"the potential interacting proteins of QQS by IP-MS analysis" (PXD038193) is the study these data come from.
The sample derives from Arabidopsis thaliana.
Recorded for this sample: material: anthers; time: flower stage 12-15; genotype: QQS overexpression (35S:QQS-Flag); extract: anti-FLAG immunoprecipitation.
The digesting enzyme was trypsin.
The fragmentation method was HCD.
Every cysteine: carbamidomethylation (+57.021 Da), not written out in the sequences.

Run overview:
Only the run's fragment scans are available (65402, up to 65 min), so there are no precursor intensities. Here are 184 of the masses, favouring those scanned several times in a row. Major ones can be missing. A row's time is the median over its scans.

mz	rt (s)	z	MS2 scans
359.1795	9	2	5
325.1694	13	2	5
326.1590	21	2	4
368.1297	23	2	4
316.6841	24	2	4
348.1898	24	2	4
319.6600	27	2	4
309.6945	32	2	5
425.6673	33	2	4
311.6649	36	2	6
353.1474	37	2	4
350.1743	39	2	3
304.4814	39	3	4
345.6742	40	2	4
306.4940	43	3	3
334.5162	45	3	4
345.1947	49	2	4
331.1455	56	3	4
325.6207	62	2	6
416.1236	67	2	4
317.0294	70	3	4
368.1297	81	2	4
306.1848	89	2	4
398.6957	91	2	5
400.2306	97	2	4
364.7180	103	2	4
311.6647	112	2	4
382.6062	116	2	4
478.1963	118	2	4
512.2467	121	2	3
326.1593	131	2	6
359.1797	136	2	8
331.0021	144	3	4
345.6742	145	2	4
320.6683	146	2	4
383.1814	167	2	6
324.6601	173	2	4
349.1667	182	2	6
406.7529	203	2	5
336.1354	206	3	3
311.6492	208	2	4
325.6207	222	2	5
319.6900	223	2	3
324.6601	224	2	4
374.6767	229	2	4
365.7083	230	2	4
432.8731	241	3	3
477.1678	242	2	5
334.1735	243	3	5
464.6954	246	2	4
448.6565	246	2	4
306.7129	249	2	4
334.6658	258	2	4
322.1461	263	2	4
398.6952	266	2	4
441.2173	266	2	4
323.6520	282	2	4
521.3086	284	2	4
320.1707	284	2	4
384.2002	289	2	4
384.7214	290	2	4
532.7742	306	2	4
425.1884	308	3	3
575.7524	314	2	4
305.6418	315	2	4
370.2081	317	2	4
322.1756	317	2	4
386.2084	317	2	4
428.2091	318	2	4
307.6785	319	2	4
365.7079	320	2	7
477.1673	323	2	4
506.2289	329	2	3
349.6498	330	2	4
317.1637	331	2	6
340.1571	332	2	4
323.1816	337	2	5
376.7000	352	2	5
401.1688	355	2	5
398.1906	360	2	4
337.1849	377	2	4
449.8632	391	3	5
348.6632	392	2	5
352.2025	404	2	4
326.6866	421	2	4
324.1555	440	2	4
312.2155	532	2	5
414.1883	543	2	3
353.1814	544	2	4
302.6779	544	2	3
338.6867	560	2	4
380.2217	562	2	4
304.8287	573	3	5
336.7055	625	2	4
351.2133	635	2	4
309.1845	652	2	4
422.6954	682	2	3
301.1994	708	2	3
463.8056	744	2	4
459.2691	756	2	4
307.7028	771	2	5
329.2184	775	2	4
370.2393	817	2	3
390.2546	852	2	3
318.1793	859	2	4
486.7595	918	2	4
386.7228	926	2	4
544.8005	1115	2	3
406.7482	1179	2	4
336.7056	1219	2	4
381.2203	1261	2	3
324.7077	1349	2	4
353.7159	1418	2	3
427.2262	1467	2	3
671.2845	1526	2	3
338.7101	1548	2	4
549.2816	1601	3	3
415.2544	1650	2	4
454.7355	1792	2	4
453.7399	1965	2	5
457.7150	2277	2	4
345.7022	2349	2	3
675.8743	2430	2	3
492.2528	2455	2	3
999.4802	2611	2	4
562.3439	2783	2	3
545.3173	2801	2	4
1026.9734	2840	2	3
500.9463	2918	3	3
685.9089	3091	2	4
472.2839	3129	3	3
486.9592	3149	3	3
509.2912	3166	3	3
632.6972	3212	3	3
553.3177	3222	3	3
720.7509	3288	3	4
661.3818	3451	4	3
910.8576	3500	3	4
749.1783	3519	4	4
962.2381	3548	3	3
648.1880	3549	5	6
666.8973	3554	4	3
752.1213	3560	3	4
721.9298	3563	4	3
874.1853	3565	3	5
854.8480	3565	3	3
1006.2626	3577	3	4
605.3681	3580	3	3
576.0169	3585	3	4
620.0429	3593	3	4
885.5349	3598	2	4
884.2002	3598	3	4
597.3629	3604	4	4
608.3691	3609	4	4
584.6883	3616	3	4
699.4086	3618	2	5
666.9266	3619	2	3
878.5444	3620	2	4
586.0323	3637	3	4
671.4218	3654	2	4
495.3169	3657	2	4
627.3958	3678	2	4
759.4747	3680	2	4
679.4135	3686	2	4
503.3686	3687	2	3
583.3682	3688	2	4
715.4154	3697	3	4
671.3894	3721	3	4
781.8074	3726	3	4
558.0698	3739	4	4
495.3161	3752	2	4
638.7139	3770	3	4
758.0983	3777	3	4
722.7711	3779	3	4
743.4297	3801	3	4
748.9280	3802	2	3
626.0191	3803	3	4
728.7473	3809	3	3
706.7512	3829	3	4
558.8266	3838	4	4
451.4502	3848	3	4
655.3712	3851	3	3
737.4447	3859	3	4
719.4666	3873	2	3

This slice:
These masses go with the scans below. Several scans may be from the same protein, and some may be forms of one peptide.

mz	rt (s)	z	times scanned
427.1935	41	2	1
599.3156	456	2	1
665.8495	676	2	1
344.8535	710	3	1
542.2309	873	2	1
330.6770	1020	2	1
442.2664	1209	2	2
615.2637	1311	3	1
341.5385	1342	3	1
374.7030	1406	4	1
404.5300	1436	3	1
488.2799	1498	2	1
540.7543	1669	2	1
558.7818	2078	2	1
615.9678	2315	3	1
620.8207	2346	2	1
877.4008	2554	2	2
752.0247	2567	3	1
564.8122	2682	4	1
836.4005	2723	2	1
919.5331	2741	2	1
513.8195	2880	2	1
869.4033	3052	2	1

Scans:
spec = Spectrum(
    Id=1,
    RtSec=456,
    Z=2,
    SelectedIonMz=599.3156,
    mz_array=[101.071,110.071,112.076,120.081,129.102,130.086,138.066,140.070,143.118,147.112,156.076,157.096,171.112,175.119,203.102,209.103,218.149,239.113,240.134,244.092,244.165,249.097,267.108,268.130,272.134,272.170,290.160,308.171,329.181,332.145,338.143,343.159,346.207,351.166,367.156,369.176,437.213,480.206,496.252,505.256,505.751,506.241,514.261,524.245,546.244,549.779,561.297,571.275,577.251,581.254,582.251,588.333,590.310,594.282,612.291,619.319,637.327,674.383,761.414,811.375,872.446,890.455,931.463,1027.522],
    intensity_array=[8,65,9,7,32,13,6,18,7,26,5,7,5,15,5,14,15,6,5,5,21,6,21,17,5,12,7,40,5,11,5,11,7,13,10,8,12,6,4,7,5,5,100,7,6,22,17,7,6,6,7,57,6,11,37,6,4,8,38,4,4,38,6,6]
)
Best hit: VAHESISQQAK (0.99)
From: hypothetical protein (AT9943_LOCUS22086, A0A5S9YDZ0)
Peak identities:
mz,ion
101.071,immonium Q
110.071,immonium H
129.102,y1-H2O+
130.086,y1-NH3+
143.118,a2+
147.112,y1+
171.112,b2+
209.103,int(AH)
218.149,y2+
239.113,int(HE-CO)
249.097,int(HE-H2O)
267.108,int(HE)
290.160,b3-H2O+
308.171,b3+
329.181,y3-NH3+
338.143,int(AHE)
346.207,y3+
437.213,b4+
496.252,a5+
505.256,y9-H2O++
505.751,y9-NH3++
514.261,y9++
524.245,b5+
549.779,y10++
561.297,y5+
590.310,precursor-H2O++
619.319,b6-H2O+
637.327,b6+
674.383,y6+
761.414,y7+
872.446,y8-H2O+
890.455,y8+
1027.522,y9+

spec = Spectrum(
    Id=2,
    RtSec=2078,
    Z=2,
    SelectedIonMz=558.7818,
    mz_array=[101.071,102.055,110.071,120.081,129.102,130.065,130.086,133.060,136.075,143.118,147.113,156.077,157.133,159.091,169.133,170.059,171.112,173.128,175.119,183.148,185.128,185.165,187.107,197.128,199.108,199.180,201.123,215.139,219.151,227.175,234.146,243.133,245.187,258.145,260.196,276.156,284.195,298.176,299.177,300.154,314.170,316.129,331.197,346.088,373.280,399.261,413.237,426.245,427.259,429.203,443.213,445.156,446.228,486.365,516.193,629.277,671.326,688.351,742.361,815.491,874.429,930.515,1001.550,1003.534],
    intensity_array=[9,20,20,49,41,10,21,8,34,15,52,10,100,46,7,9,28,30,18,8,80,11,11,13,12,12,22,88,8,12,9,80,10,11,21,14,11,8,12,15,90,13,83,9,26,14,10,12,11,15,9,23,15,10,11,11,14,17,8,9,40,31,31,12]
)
Best hit: LEWEIDPSK (0.99)
From: Serine/threonine-protein kinase 52 (CBC2, Q9FGB1)
Peak identities:
mz,ion
102.055,immonium E
129.102,y1-H2O+
130.086,y1-NH3+
147.113,y1+
159.091,immonium W
215.139,a2+
234.146,y2+
243.133,b2+
314.170,y3-NH3+
331.197,y3+
446.228,y4+
671.326,y6-NH3+
688.351,y6+
874.429,y7+
Apparently also in the isolation window: IADDDVILIK, 2+, precursor 557.82. Ions: b2+ 185.128, y2+ 260.196, b3+ 300.154, y3+ 373.280, y4+ 486.365, b6+ 629.277, b7+ 742.361, y7+ 815.491, y8+ 930.515, y9+ 1001.550

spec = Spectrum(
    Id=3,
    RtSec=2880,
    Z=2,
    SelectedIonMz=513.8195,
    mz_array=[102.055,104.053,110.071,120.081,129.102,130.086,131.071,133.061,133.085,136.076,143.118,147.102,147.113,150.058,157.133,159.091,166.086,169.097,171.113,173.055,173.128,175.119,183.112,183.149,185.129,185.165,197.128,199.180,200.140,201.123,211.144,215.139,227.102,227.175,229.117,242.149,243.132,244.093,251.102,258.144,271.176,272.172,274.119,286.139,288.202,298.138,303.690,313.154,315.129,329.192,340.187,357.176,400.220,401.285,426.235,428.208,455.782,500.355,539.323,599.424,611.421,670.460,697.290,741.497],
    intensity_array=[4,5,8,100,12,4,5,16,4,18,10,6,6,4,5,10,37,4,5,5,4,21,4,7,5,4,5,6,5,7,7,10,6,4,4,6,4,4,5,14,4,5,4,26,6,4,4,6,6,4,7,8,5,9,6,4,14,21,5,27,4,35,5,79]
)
Best hit: DGIAAVVLLR (0.99)
From: Thioredoxin superfamily protein (At5g65840, Q8L5Y8)
Peak identities:
mz,ion
173.055,b2+
175.119,y1+
242.149,int(GIA)
258.144,a3+
271.176,y2-NH3+
286.139,b3+
288.202,y2+
357.176,b4+
400.220,a5+
401.285,y3+
428.208,b5+
500.355,y4+
599.424,y5+
670.460,y6+
741.497,y7+

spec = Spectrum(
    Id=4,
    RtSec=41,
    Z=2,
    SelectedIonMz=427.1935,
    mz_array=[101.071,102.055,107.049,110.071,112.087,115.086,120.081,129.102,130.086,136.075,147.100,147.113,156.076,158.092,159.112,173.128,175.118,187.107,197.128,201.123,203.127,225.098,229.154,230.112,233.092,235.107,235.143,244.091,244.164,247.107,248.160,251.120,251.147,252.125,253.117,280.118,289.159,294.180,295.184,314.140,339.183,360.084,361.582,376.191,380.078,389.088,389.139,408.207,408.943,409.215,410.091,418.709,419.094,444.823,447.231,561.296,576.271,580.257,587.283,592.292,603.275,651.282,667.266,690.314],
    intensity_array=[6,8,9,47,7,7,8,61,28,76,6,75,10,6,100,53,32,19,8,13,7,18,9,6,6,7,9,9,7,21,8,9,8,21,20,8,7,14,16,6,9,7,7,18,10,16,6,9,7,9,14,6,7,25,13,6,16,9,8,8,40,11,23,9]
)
Best hit: no confident match

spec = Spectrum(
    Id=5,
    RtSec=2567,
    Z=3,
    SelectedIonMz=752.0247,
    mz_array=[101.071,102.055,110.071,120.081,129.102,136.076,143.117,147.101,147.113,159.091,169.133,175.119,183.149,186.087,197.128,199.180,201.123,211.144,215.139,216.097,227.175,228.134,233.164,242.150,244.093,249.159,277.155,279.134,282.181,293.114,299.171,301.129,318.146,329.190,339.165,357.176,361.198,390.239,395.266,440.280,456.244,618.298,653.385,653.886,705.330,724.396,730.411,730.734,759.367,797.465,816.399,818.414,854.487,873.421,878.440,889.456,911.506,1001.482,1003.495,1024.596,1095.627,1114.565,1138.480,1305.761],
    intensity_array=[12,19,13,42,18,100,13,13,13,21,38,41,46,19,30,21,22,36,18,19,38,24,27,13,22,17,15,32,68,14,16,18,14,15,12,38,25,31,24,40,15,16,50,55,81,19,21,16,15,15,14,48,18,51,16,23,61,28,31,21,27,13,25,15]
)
Best hit: YHQQTTSYELNALSQEWR (0.99)
From: Pre-mRNA-splicing factor SPF27 homolog (MOS4, Q949S9)
Peak identities:
mz,ion
101.071,immonium Q
102.055,immonium E
110.071,immonium H
136.076,immonium Y
159.091,immonium W
175.119,y1+
299.171,int(LNA)
301.129,b2+
339.165,int(ELN-H2O)
357.176,int(ELN)
361.198,y2+
618.298,y4+
705.330,y5+
818.414,y6+
889.456,y7+
1003.495,y8+
1138.480,b9+

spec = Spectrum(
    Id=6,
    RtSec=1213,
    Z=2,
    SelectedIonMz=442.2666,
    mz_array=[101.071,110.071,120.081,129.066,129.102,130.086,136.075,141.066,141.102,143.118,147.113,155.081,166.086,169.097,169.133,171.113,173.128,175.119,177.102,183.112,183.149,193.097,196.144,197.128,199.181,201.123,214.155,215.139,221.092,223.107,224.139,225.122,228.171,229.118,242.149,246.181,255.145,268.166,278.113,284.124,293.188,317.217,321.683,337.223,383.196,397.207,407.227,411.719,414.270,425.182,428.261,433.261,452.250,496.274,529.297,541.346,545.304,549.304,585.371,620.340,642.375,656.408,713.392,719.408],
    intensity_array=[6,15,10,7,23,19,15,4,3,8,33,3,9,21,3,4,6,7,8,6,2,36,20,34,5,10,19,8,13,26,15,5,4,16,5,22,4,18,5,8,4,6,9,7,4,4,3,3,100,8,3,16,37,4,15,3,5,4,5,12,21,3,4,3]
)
Best hit: QLLDPAVK (0.99)
From: NAD-dependent epimerase/dehydratase domain-containing protein (At5g58490, A0A178UP34)
Peak identities:
mz,ion
101.071,a1+
129.102,y1-H2O+
130.086,y1-NH3+
141.102,int(PA-CO)
143.118,int(AV-CO)
147.113,y1+
169.097,int(PA)
171.113,int(AV)
201.123,int(LD-CO)
214.155,a2+
224.139,b2-H2O+
225.122,b2-NH3+
228.171,y2-H2O+
229.118,int(LD)
242.149,b2+
246.181,y2+
268.166,int(PAV)
284.124,int(DPA)
317.217,y3+
337.223,b3-H2O+
397.207,int(LDPA)
414.270,y4+
433.261,precursor-H2O++
452.250,b4-H2O+
529.297,y5+
549.304,b5-H2O+
620.340,b6-H2O+
642.375,y6+
719.408,b7-H2O+

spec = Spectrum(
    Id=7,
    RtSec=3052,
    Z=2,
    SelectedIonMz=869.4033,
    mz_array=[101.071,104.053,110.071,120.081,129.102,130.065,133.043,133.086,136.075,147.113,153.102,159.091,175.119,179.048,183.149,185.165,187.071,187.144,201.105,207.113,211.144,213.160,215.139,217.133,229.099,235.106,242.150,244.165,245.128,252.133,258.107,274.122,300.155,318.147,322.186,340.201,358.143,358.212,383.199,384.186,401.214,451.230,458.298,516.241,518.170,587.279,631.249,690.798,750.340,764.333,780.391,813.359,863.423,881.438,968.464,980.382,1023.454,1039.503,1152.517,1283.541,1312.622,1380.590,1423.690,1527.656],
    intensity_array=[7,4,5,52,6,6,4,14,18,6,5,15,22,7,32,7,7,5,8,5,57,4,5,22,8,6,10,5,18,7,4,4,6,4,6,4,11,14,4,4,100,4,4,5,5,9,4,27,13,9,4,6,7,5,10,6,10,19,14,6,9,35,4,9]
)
Best hit: LPFPMECLYADPER (0.99)
From: Thioredoxin superfamily protein (At5g65840, Q8L5Y8)
Peak identities:
mz,ion
104.053,immonium M
120.081,immonium F
133.043,immonium C(cam)
136.075,immonium Y
175.119,y1+
183.149,a2+
187.071,int(AD)
201.105,int(PM-CO)
207.113,int(YA-CO)
211.144,b2+
217.133,int(PF-CO)
229.099,int(PM)
235.106,int(YA)
245.128,int(PF)
274.122,int(CL)
340.201,b3-H2O+
358.143,int(PME)
358.212,b3+
383.199,y3-H2O+
384.186,y3-NH3+
401.214,y3+
516.241,y4+
518.170,int(PMEC)
587.279,y5+
690.798,y11++
750.340,y6+
764.333,y12++
863.423,y7+
1023.454,y8+
1283.541,y10+
1380.590,y11+
1527.656,y12+

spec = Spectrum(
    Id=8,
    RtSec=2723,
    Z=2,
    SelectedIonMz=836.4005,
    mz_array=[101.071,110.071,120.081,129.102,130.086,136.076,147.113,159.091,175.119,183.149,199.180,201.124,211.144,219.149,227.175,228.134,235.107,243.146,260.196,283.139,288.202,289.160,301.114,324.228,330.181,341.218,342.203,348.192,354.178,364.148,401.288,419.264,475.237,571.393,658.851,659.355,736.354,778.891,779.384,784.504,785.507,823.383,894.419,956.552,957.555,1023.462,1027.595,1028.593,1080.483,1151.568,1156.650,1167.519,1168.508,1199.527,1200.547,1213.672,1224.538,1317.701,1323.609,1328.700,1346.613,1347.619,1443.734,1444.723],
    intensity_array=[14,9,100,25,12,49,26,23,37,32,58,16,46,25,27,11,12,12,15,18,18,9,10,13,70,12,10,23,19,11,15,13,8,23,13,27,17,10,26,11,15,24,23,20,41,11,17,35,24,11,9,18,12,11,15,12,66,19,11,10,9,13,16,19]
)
Best hit: LSFVGSGEASGGFWNR as its M+1 isotope (0.99)
From: Thioredoxin reductase 1, mitochondrial (NTR1, Q39243)
Peak identities:
mz,ion
120.081,immonium F
159.091,immonium W
175.119,y1+
201.124,b2+
289.160,y2+
330.181,b3-H2O+
348.192,b3+
475.237,y3+
736.354,y6+
823.383,y7+
894.419,y8+
1023.462,y9+
1080.483,y10+
1167.519,y11+
1224.538,y12+
1323.609,y13+

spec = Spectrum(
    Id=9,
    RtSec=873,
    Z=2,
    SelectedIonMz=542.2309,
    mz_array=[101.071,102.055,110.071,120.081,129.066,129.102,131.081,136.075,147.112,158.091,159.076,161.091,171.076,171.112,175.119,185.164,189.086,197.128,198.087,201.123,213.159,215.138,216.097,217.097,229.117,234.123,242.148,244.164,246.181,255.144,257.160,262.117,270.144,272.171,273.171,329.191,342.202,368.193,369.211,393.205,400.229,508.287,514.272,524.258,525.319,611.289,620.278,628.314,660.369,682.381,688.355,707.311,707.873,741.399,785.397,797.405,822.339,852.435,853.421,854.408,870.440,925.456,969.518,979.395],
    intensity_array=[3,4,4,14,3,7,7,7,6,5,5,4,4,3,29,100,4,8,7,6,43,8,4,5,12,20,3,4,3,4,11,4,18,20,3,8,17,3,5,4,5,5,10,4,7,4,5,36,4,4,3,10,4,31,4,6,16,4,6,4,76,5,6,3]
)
Best hit: NFDSGCIDR (0.90)
From: Asparagine--tRNA ligase, cytoplasmic 1 (SYNC1, Q9SW96)
Peak identities:
mz,ion
120.081,immonium F
158.091,y1-NH3+
175.119,y1+
234.123,a2+
262.117,b2+
620.278,y5+
707.311,y6+
822.339,y7+

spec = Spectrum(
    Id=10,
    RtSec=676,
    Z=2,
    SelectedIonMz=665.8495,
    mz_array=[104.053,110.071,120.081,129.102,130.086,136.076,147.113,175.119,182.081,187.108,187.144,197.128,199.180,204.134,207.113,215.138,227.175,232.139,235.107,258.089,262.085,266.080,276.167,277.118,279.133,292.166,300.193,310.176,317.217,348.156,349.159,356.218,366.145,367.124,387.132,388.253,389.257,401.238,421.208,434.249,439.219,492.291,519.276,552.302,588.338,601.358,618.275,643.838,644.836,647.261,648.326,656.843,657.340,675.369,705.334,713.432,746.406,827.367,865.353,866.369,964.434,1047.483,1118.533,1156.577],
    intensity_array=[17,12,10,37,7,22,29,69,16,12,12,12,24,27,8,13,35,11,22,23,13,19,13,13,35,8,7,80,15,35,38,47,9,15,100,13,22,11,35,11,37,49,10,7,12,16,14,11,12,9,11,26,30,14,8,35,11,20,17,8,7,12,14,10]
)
Best hit: unidentified

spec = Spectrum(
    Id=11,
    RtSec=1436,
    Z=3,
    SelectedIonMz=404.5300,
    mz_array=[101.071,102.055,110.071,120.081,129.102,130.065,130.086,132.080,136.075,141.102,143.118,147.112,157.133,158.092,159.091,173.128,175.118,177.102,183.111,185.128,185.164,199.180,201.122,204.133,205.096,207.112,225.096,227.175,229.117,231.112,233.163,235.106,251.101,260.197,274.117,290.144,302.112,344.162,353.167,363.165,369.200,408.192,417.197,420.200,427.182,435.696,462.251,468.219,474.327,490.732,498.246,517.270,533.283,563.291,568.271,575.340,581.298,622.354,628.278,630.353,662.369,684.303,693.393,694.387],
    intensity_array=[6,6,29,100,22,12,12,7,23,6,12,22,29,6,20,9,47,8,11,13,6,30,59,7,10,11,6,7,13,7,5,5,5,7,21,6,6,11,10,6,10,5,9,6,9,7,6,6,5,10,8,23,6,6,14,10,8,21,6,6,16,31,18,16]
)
Best hit: LLDWGEEGHR (0.99)
From: Serine/threonine-protein kinase 52 (CBC2, Q9FGB1) (or a close relative)
Peak identities:
mz,ion
102.055,immonium E
110.071,immonium H
158.092,y1-NH3+
159.091,immonium W
175.118,y1+
199.180,a2+
227.175,b2+
369.200,y3+
427.182,y7-NH3++
435.696,y7++
498.246,y4+
684.303,y6+

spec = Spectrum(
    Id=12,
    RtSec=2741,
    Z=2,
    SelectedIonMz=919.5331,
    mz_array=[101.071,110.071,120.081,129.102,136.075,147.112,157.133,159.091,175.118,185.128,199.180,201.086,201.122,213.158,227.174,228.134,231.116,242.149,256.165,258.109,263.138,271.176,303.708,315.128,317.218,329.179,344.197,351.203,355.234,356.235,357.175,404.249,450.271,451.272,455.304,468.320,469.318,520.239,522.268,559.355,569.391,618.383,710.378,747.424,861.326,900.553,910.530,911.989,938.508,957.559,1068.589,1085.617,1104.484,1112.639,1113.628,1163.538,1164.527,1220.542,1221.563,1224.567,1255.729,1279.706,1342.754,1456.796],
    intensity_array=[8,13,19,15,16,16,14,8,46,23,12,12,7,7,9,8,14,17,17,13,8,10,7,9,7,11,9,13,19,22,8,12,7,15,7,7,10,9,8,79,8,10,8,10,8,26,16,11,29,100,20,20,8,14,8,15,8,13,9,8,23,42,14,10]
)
Best hit: no reliable match

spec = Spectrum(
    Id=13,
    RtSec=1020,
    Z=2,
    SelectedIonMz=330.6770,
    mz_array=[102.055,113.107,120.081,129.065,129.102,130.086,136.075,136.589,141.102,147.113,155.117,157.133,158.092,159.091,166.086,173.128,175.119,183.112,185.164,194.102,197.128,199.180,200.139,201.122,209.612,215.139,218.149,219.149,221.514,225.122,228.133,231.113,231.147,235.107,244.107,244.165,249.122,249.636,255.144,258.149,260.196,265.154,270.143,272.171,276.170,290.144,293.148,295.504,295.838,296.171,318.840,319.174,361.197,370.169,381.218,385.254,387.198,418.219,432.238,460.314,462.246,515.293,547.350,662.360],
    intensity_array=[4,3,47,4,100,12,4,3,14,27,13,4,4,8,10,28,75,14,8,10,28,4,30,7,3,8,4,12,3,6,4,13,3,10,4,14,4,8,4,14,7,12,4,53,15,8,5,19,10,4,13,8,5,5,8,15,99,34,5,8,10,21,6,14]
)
Best hit: unknown

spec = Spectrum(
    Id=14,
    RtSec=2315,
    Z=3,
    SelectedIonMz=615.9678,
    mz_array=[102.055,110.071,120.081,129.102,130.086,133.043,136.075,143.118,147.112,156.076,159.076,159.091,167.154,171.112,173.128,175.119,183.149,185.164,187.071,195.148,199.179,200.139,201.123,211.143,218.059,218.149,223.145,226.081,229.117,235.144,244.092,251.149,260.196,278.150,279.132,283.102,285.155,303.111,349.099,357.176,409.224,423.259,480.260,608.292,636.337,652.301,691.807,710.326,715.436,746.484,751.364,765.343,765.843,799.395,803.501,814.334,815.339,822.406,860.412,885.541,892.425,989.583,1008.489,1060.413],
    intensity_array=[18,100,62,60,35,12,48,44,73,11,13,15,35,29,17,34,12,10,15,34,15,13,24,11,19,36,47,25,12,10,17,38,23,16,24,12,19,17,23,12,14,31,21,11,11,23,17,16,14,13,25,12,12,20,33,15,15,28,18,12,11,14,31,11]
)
Best hit: HLCVEAISHYGDFVAK (0.99)
From: NAD-dependent epimerase/dehydratase domain-containing protein (At5g58490, A0A178UP34)
Peak identities:
mz,ion
102.055,immonium E
110.071,immonium H
120.081,immonium F
129.102,y1-H2O+
130.086,y1-NH3+
133.043,immonium C(cam)
136.075,immonium Y
147.112,y1+
200.139,y2-H2O+
201.123,y2-NH3+
218.149,y2+
251.149,b2+
636.337,y6+
691.807,b12++
710.326,b6+
765.343,b13++
765.843,b13++ isotope
799.395,y7+
892.425,b8-H2O+

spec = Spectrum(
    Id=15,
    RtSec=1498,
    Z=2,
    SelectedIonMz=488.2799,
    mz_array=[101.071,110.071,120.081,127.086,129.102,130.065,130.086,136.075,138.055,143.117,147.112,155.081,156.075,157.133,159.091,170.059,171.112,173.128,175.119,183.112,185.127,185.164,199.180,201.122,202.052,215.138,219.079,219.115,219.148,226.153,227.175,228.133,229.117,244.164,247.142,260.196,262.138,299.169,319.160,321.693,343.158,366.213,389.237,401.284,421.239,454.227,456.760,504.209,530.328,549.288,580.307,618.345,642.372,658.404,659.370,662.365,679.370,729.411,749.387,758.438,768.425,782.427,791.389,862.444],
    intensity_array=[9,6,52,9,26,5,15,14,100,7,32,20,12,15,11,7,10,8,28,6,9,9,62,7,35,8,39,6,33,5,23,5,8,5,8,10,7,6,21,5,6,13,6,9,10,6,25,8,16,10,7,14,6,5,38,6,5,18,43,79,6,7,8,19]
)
Best hit: not identified

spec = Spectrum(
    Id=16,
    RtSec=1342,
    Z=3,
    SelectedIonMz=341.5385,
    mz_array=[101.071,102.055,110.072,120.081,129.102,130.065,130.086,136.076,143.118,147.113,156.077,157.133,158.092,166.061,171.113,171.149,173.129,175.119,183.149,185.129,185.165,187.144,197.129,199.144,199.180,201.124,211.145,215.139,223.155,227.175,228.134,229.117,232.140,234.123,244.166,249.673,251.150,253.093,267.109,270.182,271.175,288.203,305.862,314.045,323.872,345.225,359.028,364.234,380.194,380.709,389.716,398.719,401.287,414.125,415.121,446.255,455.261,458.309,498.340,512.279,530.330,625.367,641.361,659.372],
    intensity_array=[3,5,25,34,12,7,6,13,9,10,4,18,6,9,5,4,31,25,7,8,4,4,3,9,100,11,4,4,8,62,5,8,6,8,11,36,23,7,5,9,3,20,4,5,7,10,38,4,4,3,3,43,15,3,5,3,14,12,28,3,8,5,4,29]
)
Best hit: LLHEELLR (0.99)
From: Lycopene epsilon cyclase, chloroplastic (LUT2, Q38932)
Peak identities:
mz,ion
102.055,immonium E
110.072,immonium H
158.092,y1-NH3+
175.119,y1+
199.180,a2+
223.155,int(LH-CO)
227.175,b2+
251.150,int(LH)
267.109,int(HE)
271.175,y2-NH3+
288.203,y2+
364.234,b3+
380.194,int(LHE)
389.716,y6-H2O++
398.719,y6++
401.287,y3+
446.255,y7-H2O++
455.261,y7++
530.330,y4+
641.361,y5-H2O+
659.372,y5+

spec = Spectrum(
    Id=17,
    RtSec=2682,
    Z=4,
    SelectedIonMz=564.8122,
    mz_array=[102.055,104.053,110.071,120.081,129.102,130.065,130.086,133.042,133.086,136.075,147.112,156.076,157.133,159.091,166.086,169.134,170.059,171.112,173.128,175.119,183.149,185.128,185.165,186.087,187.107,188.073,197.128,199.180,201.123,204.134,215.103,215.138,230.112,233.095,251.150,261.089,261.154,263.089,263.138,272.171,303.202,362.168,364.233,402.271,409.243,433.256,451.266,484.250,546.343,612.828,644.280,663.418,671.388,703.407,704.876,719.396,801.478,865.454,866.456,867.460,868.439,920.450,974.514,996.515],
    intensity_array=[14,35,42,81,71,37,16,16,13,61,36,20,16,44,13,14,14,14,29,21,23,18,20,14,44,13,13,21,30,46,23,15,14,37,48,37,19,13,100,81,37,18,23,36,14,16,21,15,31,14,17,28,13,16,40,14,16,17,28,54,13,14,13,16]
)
Best hit: IHLSLVANPSHLEAADSVVVGK (0.99)
From: 2-oxoglutarate dehydrogenase, mitochondrial (At3g55410, F4IWV2)
Peak identities:
mz,ion
102.055,immonium E
110.071,immonium H
129.102,y1-H2O+
130.086,y1-NH3+
147.112,y1+
187.107,y2-NH3+
204.134,y2+
251.150,b2+
303.202,y3+
364.233,b3+
402.271,y4+
433.256,b4-H2O+
451.266,b4+
546.343,b5-H2O+
612.828,y12++
663.418,b6+
704.876,y14++
974.514,y10+

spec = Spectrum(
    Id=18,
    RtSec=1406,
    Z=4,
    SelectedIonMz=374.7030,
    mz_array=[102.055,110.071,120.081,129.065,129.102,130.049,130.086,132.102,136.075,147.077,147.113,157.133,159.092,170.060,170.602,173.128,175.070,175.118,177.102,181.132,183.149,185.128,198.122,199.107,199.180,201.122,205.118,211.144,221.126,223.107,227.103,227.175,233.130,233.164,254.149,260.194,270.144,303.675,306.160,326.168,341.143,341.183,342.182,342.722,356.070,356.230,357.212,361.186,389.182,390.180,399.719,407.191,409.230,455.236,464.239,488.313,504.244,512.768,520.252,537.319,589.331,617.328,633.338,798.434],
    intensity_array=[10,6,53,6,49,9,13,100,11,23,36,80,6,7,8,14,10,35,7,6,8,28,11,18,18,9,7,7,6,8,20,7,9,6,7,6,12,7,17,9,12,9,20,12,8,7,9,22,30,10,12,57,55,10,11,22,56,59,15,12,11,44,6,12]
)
Best hit: AISSLPENFKPHR (0.90)
From: 2-oxoglutarate dehydrogenase, mitochondrial (At3g55410, F4IWV2)
Peak identities:
mz,ion
102.055,immonium E
110.071,immonium H
120.081,immonium F
157.133,a2+
175.118,y1+
185.128,b2+
205.118,y3++
254.149,b3-H2O+
341.143,int(PEN)
341.183,b4-H2O+
342.182,y8+++
399.719,y6++
409.230,y3+
455.236,y7-H2O++
464.239,y7++
512.768,y8++
537.319,y4+
798.434,y6+

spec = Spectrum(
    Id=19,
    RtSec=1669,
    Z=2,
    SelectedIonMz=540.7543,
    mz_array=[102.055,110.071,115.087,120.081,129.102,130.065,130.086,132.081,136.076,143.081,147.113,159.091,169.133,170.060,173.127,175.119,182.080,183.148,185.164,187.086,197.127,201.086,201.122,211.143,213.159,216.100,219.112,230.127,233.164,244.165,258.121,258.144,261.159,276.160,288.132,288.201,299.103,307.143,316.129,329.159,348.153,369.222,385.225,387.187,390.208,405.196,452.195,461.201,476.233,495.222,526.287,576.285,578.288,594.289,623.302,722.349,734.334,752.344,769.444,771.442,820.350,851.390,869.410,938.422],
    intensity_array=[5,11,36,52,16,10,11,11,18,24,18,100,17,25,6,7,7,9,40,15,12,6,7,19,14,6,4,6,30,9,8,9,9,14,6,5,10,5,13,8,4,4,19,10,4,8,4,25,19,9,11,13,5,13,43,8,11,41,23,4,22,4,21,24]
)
Best hit: AAWEFAEEK (0.99)
From: NAD-dependent epimerase/dehydratase domain-containing protein (At5g58490, A0A178UP34)
Peak identities:
mz,ion
102.055,immonium E
115.087,a2+
120.081,immonium F
129.102,y1-H2O+
130.086,y1-NH3+
143.081,b2+
147.113,y1+
159.091,immonium W
201.086,int(AE)
219.112,int(FA)
230.127,int(AW-CO)
258.121,int(AW)
258.144,y2-H2O+
288.132,int(WE-CO)
316.129,int(WE)
329.159,b3+
348.153,int(EFA)
387.187,y3-H2O+
405.196,y3+
461.201,y7-NH3++
476.233,y4+
623.302,y5+
734.334,y6-H2O+
752.344,y6+
938.422,y7+

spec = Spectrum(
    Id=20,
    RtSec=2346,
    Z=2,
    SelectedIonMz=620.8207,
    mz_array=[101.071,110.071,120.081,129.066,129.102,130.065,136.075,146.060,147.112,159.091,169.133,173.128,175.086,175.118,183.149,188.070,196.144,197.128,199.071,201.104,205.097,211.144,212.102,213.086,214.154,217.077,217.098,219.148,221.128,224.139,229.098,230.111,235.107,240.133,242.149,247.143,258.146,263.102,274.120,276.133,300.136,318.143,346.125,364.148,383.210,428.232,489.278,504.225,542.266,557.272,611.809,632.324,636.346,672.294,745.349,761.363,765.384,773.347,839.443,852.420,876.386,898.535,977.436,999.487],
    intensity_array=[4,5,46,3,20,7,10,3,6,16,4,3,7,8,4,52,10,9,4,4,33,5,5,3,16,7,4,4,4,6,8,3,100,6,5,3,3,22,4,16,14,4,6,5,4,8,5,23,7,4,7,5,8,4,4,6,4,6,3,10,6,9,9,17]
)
Best hit: QIFSEFSGGIR (0.90)
From: 2-oxoglutarate dehydrogenase, mitochondrial (At3g55410, F4IWV2)
Peak identities:
mz,ion
101.071,a1+
120.081,immonium F
175.118,y1+
214.154,a2+
224.139,b2-H2O+
242.149,b2+
364.148,int(FSE)
489.278,y5+
611.809,precursor-H2O++
636.346,y6+
765.384,y7+
852.420,y8+
999.487,y9+

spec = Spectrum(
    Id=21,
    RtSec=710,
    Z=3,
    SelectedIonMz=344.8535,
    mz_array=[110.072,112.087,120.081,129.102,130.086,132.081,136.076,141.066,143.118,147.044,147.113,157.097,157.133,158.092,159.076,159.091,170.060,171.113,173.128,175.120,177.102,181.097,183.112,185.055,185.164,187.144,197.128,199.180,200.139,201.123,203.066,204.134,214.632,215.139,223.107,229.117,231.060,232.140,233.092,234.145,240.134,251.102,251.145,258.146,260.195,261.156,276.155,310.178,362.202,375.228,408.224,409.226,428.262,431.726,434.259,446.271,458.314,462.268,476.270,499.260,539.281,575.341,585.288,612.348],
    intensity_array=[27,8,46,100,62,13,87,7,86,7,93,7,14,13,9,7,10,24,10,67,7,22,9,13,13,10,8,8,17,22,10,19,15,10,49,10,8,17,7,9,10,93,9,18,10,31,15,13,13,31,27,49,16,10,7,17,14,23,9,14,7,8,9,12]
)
Best hit: GLSYLHSQK (0.99)
From: Serine/threonine-protein kinase 52 (CBC2, Q9FGB1) (or a close relative)
Peak identities:
mz,ion
110.072,immonium H
129.102,y1-H2O+
130.086,y1-NH3+
136.076,immonium Y
143.118,a2+
147.113,y1+
171.113,b2+
240.134,b3-H2O+
258.146,b3+
362.202,y3+
431.726,y7++
499.260,y4+
612.348,y5+

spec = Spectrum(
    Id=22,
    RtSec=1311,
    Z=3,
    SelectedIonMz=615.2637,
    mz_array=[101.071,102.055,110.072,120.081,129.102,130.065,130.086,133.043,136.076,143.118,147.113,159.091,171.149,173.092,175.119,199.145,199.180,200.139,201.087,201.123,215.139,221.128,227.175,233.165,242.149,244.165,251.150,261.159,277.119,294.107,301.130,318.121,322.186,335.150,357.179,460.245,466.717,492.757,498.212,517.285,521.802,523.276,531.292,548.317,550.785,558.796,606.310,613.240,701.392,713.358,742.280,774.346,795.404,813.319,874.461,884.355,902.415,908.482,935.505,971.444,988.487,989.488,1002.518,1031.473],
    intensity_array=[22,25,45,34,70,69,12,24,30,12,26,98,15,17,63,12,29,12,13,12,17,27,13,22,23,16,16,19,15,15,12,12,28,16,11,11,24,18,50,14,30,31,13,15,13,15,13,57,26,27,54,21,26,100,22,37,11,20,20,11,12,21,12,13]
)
Best hit: IKNEECWAAEDYCR (0.98)
From: NAD-dependent epimerase/dehydratase domain-containing protein (At5g58490, A0A178UP34)
Peak identities:
mz,ion
102.055,immonium E
133.043,immonium C(cam)
136.076,immonium Y
159.091,immonium W
175.119,y1+
318.121,y2-NH3+
335.150,y2+
498.212,y3+
613.240,y4+
742.280,y5+
774.346,b6+
813.319,y6+
884.355,y7+

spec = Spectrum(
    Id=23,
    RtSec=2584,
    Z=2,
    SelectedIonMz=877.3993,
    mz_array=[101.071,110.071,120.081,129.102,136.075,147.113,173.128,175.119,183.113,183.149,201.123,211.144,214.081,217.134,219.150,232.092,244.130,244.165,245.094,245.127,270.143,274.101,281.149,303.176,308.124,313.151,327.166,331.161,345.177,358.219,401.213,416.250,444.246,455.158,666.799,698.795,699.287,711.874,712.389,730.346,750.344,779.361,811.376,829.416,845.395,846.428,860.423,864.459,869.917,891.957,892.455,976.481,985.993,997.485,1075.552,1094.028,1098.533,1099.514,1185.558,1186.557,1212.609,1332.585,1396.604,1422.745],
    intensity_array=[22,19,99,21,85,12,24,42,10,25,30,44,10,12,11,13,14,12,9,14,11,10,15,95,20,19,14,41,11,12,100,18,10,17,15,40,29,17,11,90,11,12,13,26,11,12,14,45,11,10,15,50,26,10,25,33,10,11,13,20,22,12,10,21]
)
Compared with scan 7, the neutral mass is about 15.99 Da heavier. Recurring here: that scan's b2+, y1+, y3+ and y6+. Shifted by that mass, divided by the ion's charge: scan 7's y11+ to 1396.604, y11++ to 698.795.
Best hit: LPFPM(+15.99)ECLYADPER (0.90)
From: Thioredoxin superfamily protein (At5g65840, Q8L5Y8)
Peak identities:
mz,ion
120.081,immonium F
136.075,immonium Y
175.119,y1+
183.149,a2+
211.144,b2+
401.213,y3+
666.799,y11-CH4SO++
698.795,y11++
750.344,y6+
845.395,precursor-CH4SO++
1332.585,y11-CH4SO+
1396.604,y11+
Apparently also in the isolation window: ISSGVSEGMTTGTPIHVFVPNTDQR, 3+, precursor 877.44. Ions: b2+ 201.123, y2+ 303.176, b4+ 345.177, b5+ 444.246, y6+ 730.346, y7+ 829.416, y8+ 976.481, y9+ 1075.552, y10+ 1212.609, y12+ 1422.745

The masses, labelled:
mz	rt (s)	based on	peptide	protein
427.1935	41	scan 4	unlabelled	-
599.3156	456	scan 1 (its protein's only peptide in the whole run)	VAHESISQQAK	hypothetical protein (A0A5S9YDZ0) (rests on one peptide)
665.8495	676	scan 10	unlabelled	-
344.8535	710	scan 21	GLSYLHSQK	CBC2 (or a close relative)
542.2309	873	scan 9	NFDSGCIDR	SYNC1
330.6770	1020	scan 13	unlabelled	-
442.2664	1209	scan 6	QLLDPAVK	NAD-dependent epimerase/dehydratase domain-containing protein (A0A178UP34)
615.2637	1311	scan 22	IKNEECWAAEDYCR	NAD-dependent epimerase/dehydratase domain-containing protein (A0A178UP34)
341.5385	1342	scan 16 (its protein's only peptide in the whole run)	LLHEELLR	LUT2 (rests on one peptide)
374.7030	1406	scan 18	AISSLPENFKPHR	2-oxoglutarate dehydrogenase, mitochondrial (F4IWV2)
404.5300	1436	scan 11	LLDWGEEGHR	CBC2 (or a close relative)
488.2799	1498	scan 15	unlabelled	-
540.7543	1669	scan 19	AAWEFAEEK	NAD-dependent epimerase/dehydratase domain-containing protein (A0A178UP34)
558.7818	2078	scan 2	LEWEIDPSK	CBC2
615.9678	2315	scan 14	HLCVEAISHYGDFVAK	NAD-dependent epimerase/dehydratase domain-containing protein (A0A178UP34)
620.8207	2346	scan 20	QIFSEFSGGIR	2-oxoglutarate dehydrogenase, mitochondrial (F4IWV2)
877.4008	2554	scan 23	LPFPM(+15.99)ECLYADPER	Thioredoxin superfamily protein (Q8L5Y8)
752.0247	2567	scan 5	YHQQTTSYELNALSQEWR	MOS4
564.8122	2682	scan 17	IHLSLVANPSHLEAADSVVVGK	2-oxoglutarate dehydrogenase, mitochondrial (F4IWV2)
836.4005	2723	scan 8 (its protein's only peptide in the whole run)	LSFVGSGEASGGFWNR as its M+1 isotope	NTR1 (rests on one peptide)
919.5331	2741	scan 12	unlabelled	-
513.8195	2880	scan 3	DGIAAVVLLR	Thioredoxin superfamily protein (Q8L5Y8)
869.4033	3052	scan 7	LPFPMECLYADPER	Thioredoxin superfamily protein (Q8L5Y8)

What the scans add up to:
- Scans 2, 11 and 21: 3 peptides of Serine/threonine-protein kinase 52 (CBC2, Q9FGB1). These scans cover residues 73-81, 110-119 and 214-222 of its 385 residues. 2 of the peptides could also come from a close relative.
- Scans 3, 7 and 23: 2 peptides of Thioredoxin superfamily protein (At5g65840, Q8L5Y8). These scans cover residues 115-124 and 170-183 of its 275 residues.
- Scans 6, 14, 19 and 22: 4 peptides of NAD-dependent epimerase/dehydratase domain-containing protein (At5g58490, A0A178UP34). These scans cover residues 100-107, 144-157, 173-181 and 250-265 of its 324 residues.
- Scans 17, 18 and 20: 3 peptides of 2-oxoglutarate dehydrogenase, mitochondrial (At3g55410, F4IWV2). These scans cover residues 313-323, 354-375 and 604-616 of its 1017 residues.